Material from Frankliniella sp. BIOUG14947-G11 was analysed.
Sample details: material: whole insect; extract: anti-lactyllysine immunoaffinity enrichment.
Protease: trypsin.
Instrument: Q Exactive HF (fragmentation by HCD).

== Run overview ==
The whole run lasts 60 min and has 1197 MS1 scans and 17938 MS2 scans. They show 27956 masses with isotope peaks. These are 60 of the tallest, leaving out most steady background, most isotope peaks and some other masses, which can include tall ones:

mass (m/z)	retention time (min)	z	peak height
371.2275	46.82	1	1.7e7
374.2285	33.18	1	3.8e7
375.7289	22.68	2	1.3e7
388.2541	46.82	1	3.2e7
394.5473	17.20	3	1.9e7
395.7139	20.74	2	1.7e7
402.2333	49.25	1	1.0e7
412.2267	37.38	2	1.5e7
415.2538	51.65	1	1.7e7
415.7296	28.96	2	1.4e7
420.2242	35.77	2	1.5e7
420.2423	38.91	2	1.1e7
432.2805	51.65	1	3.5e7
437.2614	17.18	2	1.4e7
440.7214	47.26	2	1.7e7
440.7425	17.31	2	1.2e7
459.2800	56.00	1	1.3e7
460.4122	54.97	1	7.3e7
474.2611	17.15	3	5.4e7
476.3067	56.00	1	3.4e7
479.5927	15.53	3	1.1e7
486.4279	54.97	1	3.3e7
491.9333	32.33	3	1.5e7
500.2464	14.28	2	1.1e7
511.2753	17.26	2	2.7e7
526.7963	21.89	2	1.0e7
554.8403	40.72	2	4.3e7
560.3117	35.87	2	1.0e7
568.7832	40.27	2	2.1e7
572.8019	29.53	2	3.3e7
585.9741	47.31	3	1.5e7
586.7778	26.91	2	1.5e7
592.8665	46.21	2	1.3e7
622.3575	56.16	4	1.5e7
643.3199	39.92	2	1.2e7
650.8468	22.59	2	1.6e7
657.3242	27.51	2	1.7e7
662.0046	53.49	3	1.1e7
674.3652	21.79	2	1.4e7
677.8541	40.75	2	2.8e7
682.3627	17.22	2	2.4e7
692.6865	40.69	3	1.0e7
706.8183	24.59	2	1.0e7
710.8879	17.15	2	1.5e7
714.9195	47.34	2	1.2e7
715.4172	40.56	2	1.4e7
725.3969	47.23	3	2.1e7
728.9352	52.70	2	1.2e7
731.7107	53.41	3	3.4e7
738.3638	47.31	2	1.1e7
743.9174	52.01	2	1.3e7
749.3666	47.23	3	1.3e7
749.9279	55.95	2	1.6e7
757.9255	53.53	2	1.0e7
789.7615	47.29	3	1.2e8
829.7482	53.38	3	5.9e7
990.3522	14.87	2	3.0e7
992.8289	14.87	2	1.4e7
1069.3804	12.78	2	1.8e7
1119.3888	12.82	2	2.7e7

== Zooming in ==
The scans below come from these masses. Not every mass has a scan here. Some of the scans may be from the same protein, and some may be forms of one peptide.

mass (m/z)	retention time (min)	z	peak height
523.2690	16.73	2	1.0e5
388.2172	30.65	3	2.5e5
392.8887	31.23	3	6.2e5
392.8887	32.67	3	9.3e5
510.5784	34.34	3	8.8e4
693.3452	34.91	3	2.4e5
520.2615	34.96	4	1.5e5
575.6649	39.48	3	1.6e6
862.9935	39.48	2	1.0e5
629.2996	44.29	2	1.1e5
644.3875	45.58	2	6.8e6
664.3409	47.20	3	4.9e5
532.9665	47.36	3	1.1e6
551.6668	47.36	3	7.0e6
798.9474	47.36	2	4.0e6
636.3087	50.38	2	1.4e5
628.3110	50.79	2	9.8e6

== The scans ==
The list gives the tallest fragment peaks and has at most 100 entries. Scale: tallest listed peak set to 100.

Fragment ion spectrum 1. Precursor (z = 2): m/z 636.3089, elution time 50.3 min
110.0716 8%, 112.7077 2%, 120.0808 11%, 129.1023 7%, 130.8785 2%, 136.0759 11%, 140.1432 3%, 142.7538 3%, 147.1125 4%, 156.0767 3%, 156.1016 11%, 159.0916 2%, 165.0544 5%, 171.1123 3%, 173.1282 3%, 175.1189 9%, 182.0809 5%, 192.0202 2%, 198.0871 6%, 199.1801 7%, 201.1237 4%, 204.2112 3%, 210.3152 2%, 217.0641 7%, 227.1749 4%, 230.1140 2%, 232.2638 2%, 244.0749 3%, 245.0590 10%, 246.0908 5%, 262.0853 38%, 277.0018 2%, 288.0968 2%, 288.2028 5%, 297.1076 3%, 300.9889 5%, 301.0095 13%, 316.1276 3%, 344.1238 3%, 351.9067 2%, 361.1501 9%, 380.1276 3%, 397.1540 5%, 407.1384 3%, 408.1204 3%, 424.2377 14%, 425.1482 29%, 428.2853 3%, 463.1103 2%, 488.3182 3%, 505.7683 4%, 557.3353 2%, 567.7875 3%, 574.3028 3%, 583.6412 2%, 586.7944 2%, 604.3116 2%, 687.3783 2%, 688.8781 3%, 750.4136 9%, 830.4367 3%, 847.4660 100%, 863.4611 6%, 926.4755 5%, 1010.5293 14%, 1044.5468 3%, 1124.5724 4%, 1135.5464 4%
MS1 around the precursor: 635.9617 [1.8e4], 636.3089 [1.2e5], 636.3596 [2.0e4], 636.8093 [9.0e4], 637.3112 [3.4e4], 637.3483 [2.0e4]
Fragment matches: 175.1189 y1 +R | 288.2028 y2 +L | 488.3182 y3 +K(lac) | 750.4136 y5 +DF | 847.4660 y6 +P | 424.2377 y6²⁺ | 1010.5293 y7 +Y | 505.7683 y7²⁺ | 1124.5724 y8 +N | 262.0853 b2 +M(ox)N | 425.1482 b3 +Y | 830.4367 y6-NH3 | 198.0871 b2-CH4SO | 244.0749 b2-H2O | 245.0590 b2-NH3 | 361.1501 b3-CH4SO | 407.1384 b3-H2O | 408.1204 b3-NH3 | 397.1540 a3 | 604.3116 precursor-CH4SO²⁺ | 120.0808 F immonium | 136.0759 Y immonium
Call: M(ox)NYPDFK(lac)LR [75%]
From: Myosin heavy chain, muscle isoform X3 (LOC113201709, A0A9C6X1S5, Frankliniella occidentalis), if the peptide is right

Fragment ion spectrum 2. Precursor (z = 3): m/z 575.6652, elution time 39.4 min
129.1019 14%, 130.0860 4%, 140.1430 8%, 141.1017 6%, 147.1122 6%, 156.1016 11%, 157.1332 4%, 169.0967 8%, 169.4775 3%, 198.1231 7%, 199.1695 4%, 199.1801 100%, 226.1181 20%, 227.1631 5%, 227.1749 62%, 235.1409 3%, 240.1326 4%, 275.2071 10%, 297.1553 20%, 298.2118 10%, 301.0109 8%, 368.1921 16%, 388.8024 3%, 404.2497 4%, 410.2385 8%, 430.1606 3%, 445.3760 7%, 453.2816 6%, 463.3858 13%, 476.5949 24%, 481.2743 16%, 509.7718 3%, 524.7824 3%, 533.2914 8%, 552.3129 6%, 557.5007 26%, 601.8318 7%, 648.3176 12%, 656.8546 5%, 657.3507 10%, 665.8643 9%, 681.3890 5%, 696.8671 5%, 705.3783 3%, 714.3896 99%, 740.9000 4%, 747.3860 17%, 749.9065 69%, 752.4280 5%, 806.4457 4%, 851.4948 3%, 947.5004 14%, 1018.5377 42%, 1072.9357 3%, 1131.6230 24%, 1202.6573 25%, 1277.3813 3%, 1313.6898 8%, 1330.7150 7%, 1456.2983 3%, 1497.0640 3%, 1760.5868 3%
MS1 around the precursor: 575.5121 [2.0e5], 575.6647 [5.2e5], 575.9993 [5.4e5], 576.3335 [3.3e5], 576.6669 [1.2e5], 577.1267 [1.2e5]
Fragment matches: 147.1122 y1 +K | 275.2071 y2 +K | 404.2497 y3 +E | 533.2914 y4 +E | 648.3176 y5 +D | 747.3860 y6 +V | 947.5004 y7 +K(lac) | 1018.5377 y8 +A | 509.7718 y8²⁺ | 1131.6230 y9 +I | 1202.6573 y10 +A | 601.8318 y10²⁺ | 1330.7150 y11 +Q | 665.8643 y11²⁺ | 714.3896 y12²⁺ +P | 476.5949 y12³⁺ | 749.9065 y13²⁺ +A | 806.4457 y14²⁺ +I | 227.1749 b2 +II | 298.2118 b3 +A | 129.1019 y1-H2O | 130.0860 y1-NH3 | 1313.6898 y11-NH3 | 656.8546 y11-H2O²⁺ | 657.3507 y11-NH3²⁺ | 705.3783 y12-H2O²⁺ | 740.9000 y13-H2O²⁺ | 199.1801 a2 | 141.1017 int AP-CO | 169.0967 int AP | 198.1231 int PQ-CO | 226.1181 int PQ | 297.1553 int APQ | 368.1921 int APQA | 410.2385 int IAPQ | 481.2743 int PQAIA | 681.3890 int PQAIAK(lac)
Call: IIAPQAIAK(lac)VDEEKK [90%]
From: Myosin heavy chain, muscle isoform X3 (LOC113201709, A0A9C6X1S5, Frankliniella occidentalis)

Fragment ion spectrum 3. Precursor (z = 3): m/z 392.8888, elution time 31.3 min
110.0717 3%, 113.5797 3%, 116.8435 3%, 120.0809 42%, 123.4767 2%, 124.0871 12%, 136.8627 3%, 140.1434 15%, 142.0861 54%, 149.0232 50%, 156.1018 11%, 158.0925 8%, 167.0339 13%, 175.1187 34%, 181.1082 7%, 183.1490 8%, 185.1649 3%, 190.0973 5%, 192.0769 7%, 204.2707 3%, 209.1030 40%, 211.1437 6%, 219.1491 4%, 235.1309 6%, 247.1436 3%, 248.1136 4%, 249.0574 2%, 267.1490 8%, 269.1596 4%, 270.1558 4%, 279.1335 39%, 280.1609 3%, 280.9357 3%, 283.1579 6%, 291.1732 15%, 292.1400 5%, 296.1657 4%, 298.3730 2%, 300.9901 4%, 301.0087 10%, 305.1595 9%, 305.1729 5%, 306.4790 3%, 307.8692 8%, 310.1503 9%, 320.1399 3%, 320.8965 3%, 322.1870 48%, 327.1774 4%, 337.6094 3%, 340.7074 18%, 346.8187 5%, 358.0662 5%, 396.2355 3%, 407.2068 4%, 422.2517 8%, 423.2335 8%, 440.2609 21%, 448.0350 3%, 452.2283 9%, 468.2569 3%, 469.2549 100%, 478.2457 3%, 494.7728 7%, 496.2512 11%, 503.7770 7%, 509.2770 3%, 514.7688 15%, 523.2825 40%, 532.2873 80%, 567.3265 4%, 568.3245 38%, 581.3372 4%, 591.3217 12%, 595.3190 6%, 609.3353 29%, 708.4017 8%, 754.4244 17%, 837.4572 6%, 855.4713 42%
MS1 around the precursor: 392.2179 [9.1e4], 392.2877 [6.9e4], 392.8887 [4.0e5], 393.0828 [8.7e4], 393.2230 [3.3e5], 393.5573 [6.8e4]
Fragment matches: 175.1187 y1 +R | 322.1870 y2 +F | 469.2549 y3 +F | 235.1309 y3²⁺ | 568.3245 y4 +V | 503.7770 y7²⁺ +HTK(lac) | 532.2873 y8²⁺ +G | 609.3353 b5 | 305.1729 b5²⁺ | 708.4017 b6 +V | 855.4713 b7 +F | 158.0925 y1-NH3 | 305.1595 y2-NH3 | 452.2283 y3-NH3 | 494.7728 y7-H2O²⁺ | 523.2825 y8-H2O²⁺ | 591.3217 b5-H2O | 296.1657 b5-H2O²⁺ | 837.4572 b7-H2O | 581.3372 a5 | 219.1491 int VF-CO | 247.1436 int VF | 496.2512 int GHTK(lac) | 110.0717 H immonium | 120.0809 F immonium
Call: LGHTK(lac)VFFR [45%]; else IGHTK(lac)VFFR [45%]
From: Myosin heavy chain, muscle isoform X3 (LOC113201709, A0A9C6X1S5, Frankliniella occidentalis)

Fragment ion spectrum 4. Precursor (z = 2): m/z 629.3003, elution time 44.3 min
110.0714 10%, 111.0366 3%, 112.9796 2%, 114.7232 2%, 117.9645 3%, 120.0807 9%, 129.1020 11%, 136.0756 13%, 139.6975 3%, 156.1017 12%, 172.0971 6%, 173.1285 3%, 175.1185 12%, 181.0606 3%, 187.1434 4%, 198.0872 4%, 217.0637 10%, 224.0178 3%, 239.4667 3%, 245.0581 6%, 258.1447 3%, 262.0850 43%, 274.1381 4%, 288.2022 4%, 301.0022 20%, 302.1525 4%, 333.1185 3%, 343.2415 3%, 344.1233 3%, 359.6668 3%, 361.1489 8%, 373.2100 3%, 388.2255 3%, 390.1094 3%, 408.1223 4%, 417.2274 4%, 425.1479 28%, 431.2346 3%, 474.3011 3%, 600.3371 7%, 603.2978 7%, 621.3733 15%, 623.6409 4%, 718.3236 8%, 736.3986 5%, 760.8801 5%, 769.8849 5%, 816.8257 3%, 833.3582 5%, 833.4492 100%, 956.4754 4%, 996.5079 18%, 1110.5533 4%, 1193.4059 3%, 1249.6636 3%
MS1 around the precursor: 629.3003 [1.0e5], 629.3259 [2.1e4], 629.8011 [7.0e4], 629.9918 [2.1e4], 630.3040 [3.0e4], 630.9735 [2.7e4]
Fragment matches: 175.1185 y1 +R | 288.2022 y2 +L | 474.3011 y3 +K(cm) | 621.3733 y4 +F | 736.3986 y5 +D | 833.4492 y6 +P | 417.2274 y6²⁺ | 996.5079 y7 +Y | 1110.5533 y8 +N | 262.0850 b2 +M(ox)N | 425.1479 b3 +Y | 198.0872 b2-CH4SO | 245.0581 b2-NH3 | 361.1489 b3-CH4SO | 408.1223 b3-NH3 | 120.0807 F immonium | 136.0756 Y immonium
Call: M(ox)NYPDFK(cm)LR [75%]
From: Myosin heavy chain, muscle isoform X3 (LOC113201709, A0A9C6X1S5, Frankliniella occidentalis), if the peptide is right

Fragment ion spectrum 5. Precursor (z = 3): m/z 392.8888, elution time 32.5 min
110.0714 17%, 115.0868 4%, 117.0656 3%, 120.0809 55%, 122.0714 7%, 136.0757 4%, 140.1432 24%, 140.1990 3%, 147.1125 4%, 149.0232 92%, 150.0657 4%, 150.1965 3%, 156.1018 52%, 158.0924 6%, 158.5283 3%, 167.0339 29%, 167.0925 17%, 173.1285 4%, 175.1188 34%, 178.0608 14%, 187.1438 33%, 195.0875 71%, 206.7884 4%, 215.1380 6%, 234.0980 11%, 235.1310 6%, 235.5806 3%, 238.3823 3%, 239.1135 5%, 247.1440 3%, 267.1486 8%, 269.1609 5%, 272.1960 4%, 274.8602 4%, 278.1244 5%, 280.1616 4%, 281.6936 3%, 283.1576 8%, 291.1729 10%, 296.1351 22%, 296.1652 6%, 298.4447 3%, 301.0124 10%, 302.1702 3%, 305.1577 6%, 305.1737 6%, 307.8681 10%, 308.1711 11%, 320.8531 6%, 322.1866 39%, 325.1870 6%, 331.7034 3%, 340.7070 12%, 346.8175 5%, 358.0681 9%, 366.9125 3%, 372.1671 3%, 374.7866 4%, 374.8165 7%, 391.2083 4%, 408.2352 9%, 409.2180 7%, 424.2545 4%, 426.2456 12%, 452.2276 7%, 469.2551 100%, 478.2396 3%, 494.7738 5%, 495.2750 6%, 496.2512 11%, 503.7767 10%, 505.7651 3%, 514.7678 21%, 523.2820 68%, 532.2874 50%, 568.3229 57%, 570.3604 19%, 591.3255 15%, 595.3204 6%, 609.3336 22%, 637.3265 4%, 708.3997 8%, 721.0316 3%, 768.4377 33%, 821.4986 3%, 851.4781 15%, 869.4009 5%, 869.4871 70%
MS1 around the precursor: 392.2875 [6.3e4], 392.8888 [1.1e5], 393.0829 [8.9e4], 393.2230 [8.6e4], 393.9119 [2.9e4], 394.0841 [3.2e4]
Fragment matches: 175.1188 y1 +R | 322.1866 y2 +F | 469.2551 y3 +F | 235.1310 y3²⁺ | 568.3229 y4 +V | 768.4377 y5 +K(lac) | 869.4871 y6 +T | 503.7767 y7²⁺ +H | 532.2874 y8²⁺ +G | 308.1711 b3 +LGH | 409.2180 b4 +T | 609.3336 b5 +K(lac) | 305.1737 b5²⁺ | 708.3997 b6 +V | 158.0924 y1-NH3 | 305.1577 y2-NH3 | 452.2276 y3-NH3 | 851.4781 y6-H2O | 426.2456 y6-H2O²⁺ | 494.7738 y7-H2O²⁺ | 523.2820 y8-H2O²⁺ | 391.2083 b4-H2O | 591.3255 b5-H2O | 296.1652 b5-H2O²⁺ | 167.0925 int GH-CO | 195.0875 int GH | 239.1135 int HT | 247.1440 int VF | 278.1244 int GHT-H2O | 296.1351 int GHT | 302.1702 int TK(lac) | 496.2512 int GHTK(lac) | 110.0714 H immonium | 120.0809 F immonium | 495.2750 y7-H2O²⁺ iso1
Call: LGHTK(lac)VFFR [45%]; else IGHTK(lac)VFFR [45%]
From: Myosin heavy chain, muscle isoform X3 (LOC113201709, A0A9C6X1S5, Frankliniella occidentalis)

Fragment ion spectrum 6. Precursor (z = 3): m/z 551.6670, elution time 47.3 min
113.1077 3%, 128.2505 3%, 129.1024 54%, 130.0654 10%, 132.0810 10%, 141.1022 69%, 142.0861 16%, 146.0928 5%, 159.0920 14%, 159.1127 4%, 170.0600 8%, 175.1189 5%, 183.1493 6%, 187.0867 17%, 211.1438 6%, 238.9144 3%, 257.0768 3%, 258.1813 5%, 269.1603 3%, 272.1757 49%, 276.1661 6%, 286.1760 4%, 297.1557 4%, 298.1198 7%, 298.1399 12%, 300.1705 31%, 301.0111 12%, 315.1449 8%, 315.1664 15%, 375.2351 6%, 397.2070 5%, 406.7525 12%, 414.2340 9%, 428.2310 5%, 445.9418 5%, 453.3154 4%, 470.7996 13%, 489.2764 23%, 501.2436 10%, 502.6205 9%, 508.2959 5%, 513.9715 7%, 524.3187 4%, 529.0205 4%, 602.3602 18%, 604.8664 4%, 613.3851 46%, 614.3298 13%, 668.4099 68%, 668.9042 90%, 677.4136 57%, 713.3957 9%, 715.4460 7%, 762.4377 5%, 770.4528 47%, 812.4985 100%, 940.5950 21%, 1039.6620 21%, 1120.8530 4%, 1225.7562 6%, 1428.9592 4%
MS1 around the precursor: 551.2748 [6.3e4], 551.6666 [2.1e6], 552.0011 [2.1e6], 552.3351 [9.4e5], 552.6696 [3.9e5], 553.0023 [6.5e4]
Fragment matches: 175.1189 y1 +R | 276.1661 y2 +T | 375.2351 y3 +V | 489.2764 y4 +N | 602.3602 y5 +L | 715.4460 y6 +L | 812.4985 y7 +P | 406.7525 y7²⁺ | 940.5950 y8 +K | 470.7996 y8²⁺ | 1039.6620 y9 +V | 1225.7562 y10 +K(cm) | 613.3851 y10²⁺ | 677.4136 y11²⁺ +Q | 770.4528 y12²⁺ +W | 513.9715 y12³⁺ | 300.1705 b2 +LW | 428.2310 b3 +Q | 614.3298 b4 +K(cm) | 713.3957 b5 +V | 604.8664 y10-NH3²⁺ | 668.4099 y11-H2O²⁺ | 668.9042 y11-NH3²⁺ | 272.1757 a2 | 183.1493 int PL-CO | 211.1438 int PL | 258.1813 int K(cm)V-CO | 286.1760 int K(cm)V | 315.1449 int WQ | 315.1664 int QK(cm) | 414.2340 int QK(cm)V | 501.2436 int WQK(cm) | 159.0920 W immonium
Call: LWQK(cm)VKPLLNVTR [75%]
From: Myosin heavy chain, muscle isoform X3 (LOC113201709, A0A9C6X1S5, Frankliniella occidentalis), if the peptide is right

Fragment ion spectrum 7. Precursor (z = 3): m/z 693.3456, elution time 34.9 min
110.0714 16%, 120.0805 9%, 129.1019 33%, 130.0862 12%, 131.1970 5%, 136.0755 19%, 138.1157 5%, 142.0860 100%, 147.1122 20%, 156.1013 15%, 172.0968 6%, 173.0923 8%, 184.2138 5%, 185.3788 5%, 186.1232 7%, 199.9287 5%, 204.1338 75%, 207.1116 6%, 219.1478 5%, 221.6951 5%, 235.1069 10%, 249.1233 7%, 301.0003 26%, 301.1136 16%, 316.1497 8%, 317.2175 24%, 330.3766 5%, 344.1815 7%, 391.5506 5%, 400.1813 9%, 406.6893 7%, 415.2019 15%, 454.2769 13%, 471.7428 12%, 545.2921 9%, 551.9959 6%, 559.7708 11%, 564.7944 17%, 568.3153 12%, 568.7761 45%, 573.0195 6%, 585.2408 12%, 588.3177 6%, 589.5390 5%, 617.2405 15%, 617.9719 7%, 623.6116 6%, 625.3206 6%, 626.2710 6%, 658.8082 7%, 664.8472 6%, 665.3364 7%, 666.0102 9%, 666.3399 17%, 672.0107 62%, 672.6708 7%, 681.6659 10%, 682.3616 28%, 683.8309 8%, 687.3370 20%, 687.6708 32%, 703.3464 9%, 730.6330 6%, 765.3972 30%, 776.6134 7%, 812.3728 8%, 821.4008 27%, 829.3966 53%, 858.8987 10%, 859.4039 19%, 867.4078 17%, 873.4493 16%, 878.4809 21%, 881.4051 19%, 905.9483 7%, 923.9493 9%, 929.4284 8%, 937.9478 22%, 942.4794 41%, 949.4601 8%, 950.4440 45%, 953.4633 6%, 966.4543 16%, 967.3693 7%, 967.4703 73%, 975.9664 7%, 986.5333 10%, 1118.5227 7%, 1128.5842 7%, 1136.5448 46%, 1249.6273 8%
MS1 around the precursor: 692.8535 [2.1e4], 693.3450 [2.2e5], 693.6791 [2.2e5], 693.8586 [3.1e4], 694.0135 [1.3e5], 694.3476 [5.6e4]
Fragment matches: 147.1122 y1 +K | 204.1338 y2 +G | 317.2175 y3 +L | 454.2769 y4 +H | 568.3153 y5 +N | 682.3616 y6 +N | 829.3966 y7 +M(ox) | 415.2019 y7²⁺ | 942.4794 y8 +L | 471.7428 y8²⁺ | 953.4633 y15²⁺ | 173.0923 b2 +AT | 1136.5448 b9 | 568.7761 b9²⁺ | 1249.6273 b10 +L | 625.3206 b10²⁺ | 881.4051 b14²⁺ | 937.9478 b15²⁺ +L | 966.4543 b16²⁺ +G | 129.1019 y1-H2O | 130.0862 y1-NH3 | 186.1232 y2-H2O | 665.3364 y6-NH3 | 765.3972 y7-CH4SO | 812.3728 y7-NH3 | 406.6893 y7-NH3²⁺ | 878.4809 y8-CH4SO | 559.7708 b9-H2O²⁺ | 929.4284 b15-NH3²⁺ | 672.0107 precursor-CH4SO³⁺ | 687.3370 precursor-H2O³⁺ | 687.6708 precursor-NH3³⁺ | 249.1233 int TF | 344.1815 int EK(hib) | 110.0714 H immonium | 120.0805 F immonium
Call: ATDKTFEEK(hib)LM(ox)NNHLGK [90%]
From: Myosin heavy chain, muscle isoform X3 (LOC113201709, A0A9C6X1S5, Frankliniella occidentalis)

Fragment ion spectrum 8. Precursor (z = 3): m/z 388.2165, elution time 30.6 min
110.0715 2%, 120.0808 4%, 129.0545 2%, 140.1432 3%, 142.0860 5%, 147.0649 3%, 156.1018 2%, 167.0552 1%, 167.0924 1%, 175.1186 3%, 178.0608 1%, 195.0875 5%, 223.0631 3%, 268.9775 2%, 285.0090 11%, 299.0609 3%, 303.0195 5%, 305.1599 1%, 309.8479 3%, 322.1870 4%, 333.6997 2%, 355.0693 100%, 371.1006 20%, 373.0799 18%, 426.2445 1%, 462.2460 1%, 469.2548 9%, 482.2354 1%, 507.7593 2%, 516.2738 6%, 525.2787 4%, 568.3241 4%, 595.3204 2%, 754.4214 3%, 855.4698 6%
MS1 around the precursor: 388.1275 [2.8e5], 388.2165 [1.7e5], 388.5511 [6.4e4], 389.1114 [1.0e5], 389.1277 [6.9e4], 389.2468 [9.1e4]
Fragment matches: 175.1186 y1 +R | 322.1870 y2 +F | 469.2548 y3 +F | 568.3241 y4 +V | 754.4214 y5 +K(cm) | 855.4698 y6 +T | 525.2787 y8²⁺ +GH | 595.3204 b5 | 305.1599 y2-NH3 | 516.2738 y8-H2O²⁺ | 110.0715 H immonium | 120.0808 F immonium
Call: LGHTK(cm)VFFR [35%]; else IGHTK(cm)VFFR [35%]
From: Myosin heavy chain, muscle isoform X3 (LOC113201709, A0A9C6X1S5, Frankliniella occidentalis), if the peptide is right

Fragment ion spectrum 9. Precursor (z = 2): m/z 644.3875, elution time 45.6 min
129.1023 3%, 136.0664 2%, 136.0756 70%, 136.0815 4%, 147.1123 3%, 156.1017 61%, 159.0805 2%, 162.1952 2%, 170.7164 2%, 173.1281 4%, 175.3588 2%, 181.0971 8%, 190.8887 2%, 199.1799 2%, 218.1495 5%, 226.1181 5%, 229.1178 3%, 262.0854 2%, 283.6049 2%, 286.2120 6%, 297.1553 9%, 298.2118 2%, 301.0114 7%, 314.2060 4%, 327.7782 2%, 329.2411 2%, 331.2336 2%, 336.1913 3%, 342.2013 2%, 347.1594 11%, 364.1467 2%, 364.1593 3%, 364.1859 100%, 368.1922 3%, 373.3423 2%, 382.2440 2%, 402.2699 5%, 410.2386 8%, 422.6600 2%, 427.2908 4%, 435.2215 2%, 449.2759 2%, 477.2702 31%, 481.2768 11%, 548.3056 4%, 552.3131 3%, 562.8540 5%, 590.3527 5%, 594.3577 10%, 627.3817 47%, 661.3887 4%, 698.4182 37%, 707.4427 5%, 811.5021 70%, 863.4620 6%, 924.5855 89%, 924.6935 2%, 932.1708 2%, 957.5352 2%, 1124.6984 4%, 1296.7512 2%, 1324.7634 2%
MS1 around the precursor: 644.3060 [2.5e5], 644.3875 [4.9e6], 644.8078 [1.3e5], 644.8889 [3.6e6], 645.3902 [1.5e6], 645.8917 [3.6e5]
Fragment matches: 147.1123 y1 +K | 218.1495 y2 +A | 331.2336 y3 +I | 402.2699 y4 +A | 627.3817 y6 +PQ | 698.4182 y7 +A | 811.5021 y8 +I | 924.5855 y9 +I | 1124.6984 y10 +K(lac) | 562.8540 y10²⁺ | 364.1859 b2 +YK(lac) | 477.2702 b3 +I | 590.3527 b4 +I | 661.3887 b5 +A | 957.5352 b8 +PQA | 129.1023 y1-H2O | 314.2060 y3-NH3 | 347.1594 b2-NH3 | 336.1913 a2 | 449.2759 a3 | 226.1181 int PQ | 297.1553 int APQ | 298.2118 int IIA | 368.1922 int APQA | 410.2386 int IAPQ | 427.2908 int K(lac)II | 481.2768 int PQAIA | 136.0756 Y immonium
Call: YK(lac)IIAPQAIAK [90%]
From: Myosin heavy chain, muscle isoform X3 (LOC113201709, A0A9C6X1S5, Frankliniella occidentalis)

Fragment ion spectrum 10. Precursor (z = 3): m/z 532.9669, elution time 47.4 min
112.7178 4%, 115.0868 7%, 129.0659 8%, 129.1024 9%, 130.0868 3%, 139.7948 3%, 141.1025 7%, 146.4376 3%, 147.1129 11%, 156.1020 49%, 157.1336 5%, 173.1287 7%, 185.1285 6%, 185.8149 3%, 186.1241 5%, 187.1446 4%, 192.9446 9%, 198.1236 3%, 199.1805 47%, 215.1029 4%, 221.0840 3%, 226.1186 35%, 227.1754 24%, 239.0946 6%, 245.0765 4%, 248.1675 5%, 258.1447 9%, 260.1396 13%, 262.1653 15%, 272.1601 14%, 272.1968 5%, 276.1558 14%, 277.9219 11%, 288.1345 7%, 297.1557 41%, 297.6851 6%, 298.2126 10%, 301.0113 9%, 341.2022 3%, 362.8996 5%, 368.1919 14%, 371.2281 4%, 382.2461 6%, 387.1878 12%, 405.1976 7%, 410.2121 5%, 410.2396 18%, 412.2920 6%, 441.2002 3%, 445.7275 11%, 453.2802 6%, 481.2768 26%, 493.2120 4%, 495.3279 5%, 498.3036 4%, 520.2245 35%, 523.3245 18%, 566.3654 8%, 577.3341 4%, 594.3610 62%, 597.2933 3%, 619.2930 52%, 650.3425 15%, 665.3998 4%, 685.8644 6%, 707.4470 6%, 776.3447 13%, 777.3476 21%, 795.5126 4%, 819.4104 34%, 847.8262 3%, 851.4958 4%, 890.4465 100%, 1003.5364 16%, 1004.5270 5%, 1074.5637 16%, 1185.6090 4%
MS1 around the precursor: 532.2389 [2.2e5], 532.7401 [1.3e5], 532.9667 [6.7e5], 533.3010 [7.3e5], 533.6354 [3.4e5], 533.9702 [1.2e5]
Against scan 2, the neutral mass is about 128.09 Da lighter. The peaks in common include that scan's b2, b3 and y1. Moved by the same mass: scan 2's y3 to 276.1558 (y2 here), y4 to 405.1976 (y3 here), y5 to 520.2245 (y4 here), y6 to 619.2930 (y5 here), y7 to 819.4104 (y6 here).
Fragment matches: 147.1129 y1 +K | 276.1558 y2 +E | 405.1976 y3 +E | 520.2245 y4 +D | 619.2930 y5 +V | 819.4104 y6 +K(lac) | 410.2121 y6²⁺ | 890.4465 y7 +A | 445.7275 y7²⁺ | 1003.5364 y8 +I | 1074.5637 y9 +A | 650.3425 y11²⁺ +PQ | 685.8644 y12²⁺ +A | 227.1754 b2 +II | 298.2126 b3 +A | 523.3245 b5 +PQ | 594.3610 b6 +A | 707.4470 b7 +I | 129.1024 y1-H2O | 130.0868 y1-NH3 | 258.1447 y2-H2O | 387.1878 y3-H2O | 1185.6090 y10-NH3 | 577.3341 b6-NH3 | 199.1805 a2 | 495.3279 a5 | 566.3654 a6 | 157.1336 int IA-CO | 185.1285 int IA | 198.1236 int PQ-CO | 215.1029 int VD | 226.1186 int PQ | 245.0765 int DE | 272.1601 int AK(lac) | 297.1557 int APQ | 368.1919 int APQA | 371.2281 int AK(lac)V | 410.2396 int IAPQ | 481.2768 int PQAIA
Call: IIAPQAIAK(lac)VDEEK [90%]
From: Myosin heavy chain, muscle isoform X3 (LOC113201709, A0A9C6X1S5, Frankliniella occidentalis)

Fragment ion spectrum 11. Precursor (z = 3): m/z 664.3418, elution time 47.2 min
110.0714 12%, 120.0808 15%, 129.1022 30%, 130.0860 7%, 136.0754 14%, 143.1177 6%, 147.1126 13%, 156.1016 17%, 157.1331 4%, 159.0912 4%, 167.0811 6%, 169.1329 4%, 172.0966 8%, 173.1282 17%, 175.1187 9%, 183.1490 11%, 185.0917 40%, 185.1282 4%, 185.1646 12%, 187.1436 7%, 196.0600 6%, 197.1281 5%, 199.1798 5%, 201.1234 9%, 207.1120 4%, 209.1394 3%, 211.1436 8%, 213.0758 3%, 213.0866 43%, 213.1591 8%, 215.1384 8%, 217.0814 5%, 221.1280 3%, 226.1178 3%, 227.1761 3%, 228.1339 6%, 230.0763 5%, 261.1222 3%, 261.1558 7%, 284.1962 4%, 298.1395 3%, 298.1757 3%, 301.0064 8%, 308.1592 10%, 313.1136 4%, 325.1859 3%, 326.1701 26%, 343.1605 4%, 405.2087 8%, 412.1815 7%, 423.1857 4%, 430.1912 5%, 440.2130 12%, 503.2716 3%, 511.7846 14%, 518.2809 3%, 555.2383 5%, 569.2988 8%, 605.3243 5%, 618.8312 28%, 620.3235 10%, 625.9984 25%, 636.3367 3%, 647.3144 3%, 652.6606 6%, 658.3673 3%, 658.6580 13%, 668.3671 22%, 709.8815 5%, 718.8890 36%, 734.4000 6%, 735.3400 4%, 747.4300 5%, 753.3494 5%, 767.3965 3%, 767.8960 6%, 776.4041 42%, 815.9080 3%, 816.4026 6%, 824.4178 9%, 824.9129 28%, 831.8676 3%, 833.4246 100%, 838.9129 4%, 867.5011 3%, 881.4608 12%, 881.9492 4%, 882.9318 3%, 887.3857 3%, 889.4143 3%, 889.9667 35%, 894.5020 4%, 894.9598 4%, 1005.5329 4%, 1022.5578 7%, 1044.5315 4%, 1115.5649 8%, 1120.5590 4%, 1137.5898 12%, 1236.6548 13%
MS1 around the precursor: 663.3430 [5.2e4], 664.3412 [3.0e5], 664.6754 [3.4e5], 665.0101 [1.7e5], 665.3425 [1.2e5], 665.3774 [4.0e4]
Fragment matches: 147.1126 y1 +K | 261.1558 y2 +N | 405.2087 y4 +GS | 747.4300 y6 +K(hib)K | 894.5020 y7 +F | 1022.5578 y8 +Q | 511.7846 y8²⁺ | 1137.5898 y9 +D | 569.2988 y9²⁺ | 1236.6548 y10 +V | 618.8312 y10²⁺ | 668.3671 y11²⁺ +V | 718.8890 y12²⁺ +T | 776.4041 y13²⁺ +D | 833.4246 y14²⁺ +N | 889.9667 y15²⁺ +L | 625.9984 y16³⁺ +P | 213.0866 b2 +DP | 326.1701 b3 +L | 440.2130 b4 +N | 555.2383 b5 +D | 129.1022 y1-H2O | 130.0860 y1-NH3 | 1005.5329 y8-NH3 | 503.2716 y8-NH3²⁺ | 1120.5590 y9-NH3 | 709.8815 y12-H2O²⁺ | 767.3965 y13-H2O²⁺ | 767.8960 y13-NH3²⁺ | 824.4178 y14-H2O²⁺ | 824.9129 y14-NH3²⁺ | 881.4608 y15-NH3²⁺ | 308.1592 b3-H2O | 423.1857 b4-NH3 | 185.0917 a2 | 298.1757 a3 | 658.6580 precursor-NH3³⁺ | 173.1282 int TV-CO | 183.1490 int PL-CO | 201.1234 int TV | 211.1436 int PL | 217.0814 int DT | 228.1339 int LN | 230.0763 int ND | 325.1859 int PLN | 343.1605 int LND | 430.1912 int NDTV | 120.0808 F immonium
Call: DPLNDTVVDQFK(hib)KGSNK [50%]; else DPLNDTVVDQFKK(hib)GSNK [40%]
From: Myosin heavy chain, muscle isoform X3 (LOC113201709, A0A9C6X1S5, Frankliniella occidentalis)

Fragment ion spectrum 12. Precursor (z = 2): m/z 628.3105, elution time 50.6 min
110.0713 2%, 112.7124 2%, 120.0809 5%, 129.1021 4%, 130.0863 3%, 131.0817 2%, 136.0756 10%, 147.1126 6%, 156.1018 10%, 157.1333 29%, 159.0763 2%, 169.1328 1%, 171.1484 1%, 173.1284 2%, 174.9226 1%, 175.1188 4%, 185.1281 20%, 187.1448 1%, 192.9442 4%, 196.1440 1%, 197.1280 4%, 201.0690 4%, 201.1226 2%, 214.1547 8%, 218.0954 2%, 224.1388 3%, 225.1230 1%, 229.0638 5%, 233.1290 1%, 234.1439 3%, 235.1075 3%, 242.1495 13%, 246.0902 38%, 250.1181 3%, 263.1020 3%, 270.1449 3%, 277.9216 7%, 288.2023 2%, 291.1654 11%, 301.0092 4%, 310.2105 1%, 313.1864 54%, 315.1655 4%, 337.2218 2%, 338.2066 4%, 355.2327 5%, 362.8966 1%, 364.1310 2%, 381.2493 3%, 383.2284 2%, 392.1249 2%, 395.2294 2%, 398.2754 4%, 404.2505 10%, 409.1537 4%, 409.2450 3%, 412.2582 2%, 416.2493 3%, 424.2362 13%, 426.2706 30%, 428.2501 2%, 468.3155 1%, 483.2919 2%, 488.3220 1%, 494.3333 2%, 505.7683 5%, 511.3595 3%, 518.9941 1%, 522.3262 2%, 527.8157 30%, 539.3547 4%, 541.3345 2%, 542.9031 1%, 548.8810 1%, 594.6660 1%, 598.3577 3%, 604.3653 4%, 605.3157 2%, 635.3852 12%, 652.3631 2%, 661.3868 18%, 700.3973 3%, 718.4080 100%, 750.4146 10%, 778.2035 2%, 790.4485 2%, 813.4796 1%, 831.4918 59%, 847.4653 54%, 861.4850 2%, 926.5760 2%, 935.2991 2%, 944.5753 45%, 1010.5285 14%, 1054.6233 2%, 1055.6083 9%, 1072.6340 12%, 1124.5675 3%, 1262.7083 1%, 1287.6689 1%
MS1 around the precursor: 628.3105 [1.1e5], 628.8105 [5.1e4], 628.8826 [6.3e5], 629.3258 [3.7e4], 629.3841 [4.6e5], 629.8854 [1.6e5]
Fragment matches: 175.1188 y1 +R | 288.2023 y2 +L | 488.3220 y3 +K(lac) | 635.3852 y4 +F | 750.4146 y5 +D | 847.4653 y6 +P | 424.2362 y6²⁺ | 1010.5285 y7 +Y | 505.7683 y7²⁺ | 1124.5675 y8 +N | 246.0902 b2 +MN | 409.1537 b3 +Y | 229.0638 b2-NH3 | 392.1249 b3-NH3 | 218.0954 a2 | 120.0809 F immonium | 136.0756 Y immonium
Call: MNYPDFK(lac)LR [90%]
From: Myosin heavy chain, muscle isoform X3 (LOC113201709, A0A9C6X1S5, Frankliniella occidentalis)

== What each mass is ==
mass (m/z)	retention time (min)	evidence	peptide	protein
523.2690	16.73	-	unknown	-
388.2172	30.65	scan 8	LGHTK(cm)VFFR (only a guess)	Myosin heavy chain, muscle isoform X3 (A0A9C6X1S5), if the peptide is right
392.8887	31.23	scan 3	LGHTK(lac)VFFR (I or L uncertain)	Myosin heavy chain, muscle isoform X3 (A0A9C6X1S5)
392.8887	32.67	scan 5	LGHTK(lac)VFFR (I or L uncertain)	Myosin heavy chain, muscle isoform X3 (A0A9C6X1S5)
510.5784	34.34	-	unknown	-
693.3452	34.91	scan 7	ATDKTFEEK(hib)LM(ox)NNHLGK	Myosin heavy chain, muscle isoform X3 (A0A9C6X1S5)
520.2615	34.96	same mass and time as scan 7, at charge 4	ATDKTFEEK(hib)LM(ox)NNHLGK	Myosin heavy chain, muscle isoform X3 (A0A9C6X1S5)
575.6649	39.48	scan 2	IIAPQAIAK(lac)VDEEKK	Myosin heavy chain, muscle isoform X3 (A0A9C6X1S5)
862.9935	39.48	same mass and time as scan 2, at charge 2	IIAPQAIAK(lac)VDEEKK	Myosin heavy chain, muscle isoform X3 (A0A9C6X1S5)
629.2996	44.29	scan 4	M(ox)NYPDFK(cm)LR (uncertain)	Myosin heavy chain, muscle isoform X3 (A0A9C6X1S5), if the peptide is right
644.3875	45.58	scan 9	YK(lac)IIAPQAIAK	Myosin heavy chain, muscle isoform X3 (A0A9C6X1S5)
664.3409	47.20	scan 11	DPLNDTVVDQFK(hib)KGSNK (site uncertain)	Myosin heavy chain, muscle isoform X3 (A0A9C6X1S5)
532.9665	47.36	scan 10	IIAPQAIAK(lac)VDEEK	Myosin heavy chain, muscle isoform X3 (A0A9C6X1S5)
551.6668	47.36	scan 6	LWQK(cm)VKPLLNVTR (uncertain)	Myosin heavy chain, muscle isoform X3 (A0A9C6X1S5), if the peptide is right
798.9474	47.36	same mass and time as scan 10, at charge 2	IIAPQAIAK(lac)VDEEK	Myosin heavy chain, muscle isoform X3 (A0A9C6X1S5)
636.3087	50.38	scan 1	M(ox)NYPDFK(lac)LR (uncertain)	Myosin heavy chain, muscle isoform X3 (A0A9C6X1S5), if the peptide is right
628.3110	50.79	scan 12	MNYPDFK(lac)LR	Myosin heavy chain, muscle isoform X3 (A0A9C6X1S5)

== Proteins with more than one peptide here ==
- Scans 2, 3, 5, 7, 9, 10, 11 and 12: 7 peptides of Myosin heavy chain, muscle isoform X3 (LOC113201709, A0A9C6X1S5, Frankliniella occidentalis). These scans cover residues 545-561, 602-618, 721-746 and 764-772 of its 1968 residues. Scans 1, 4, 6 and 8 may belong here too.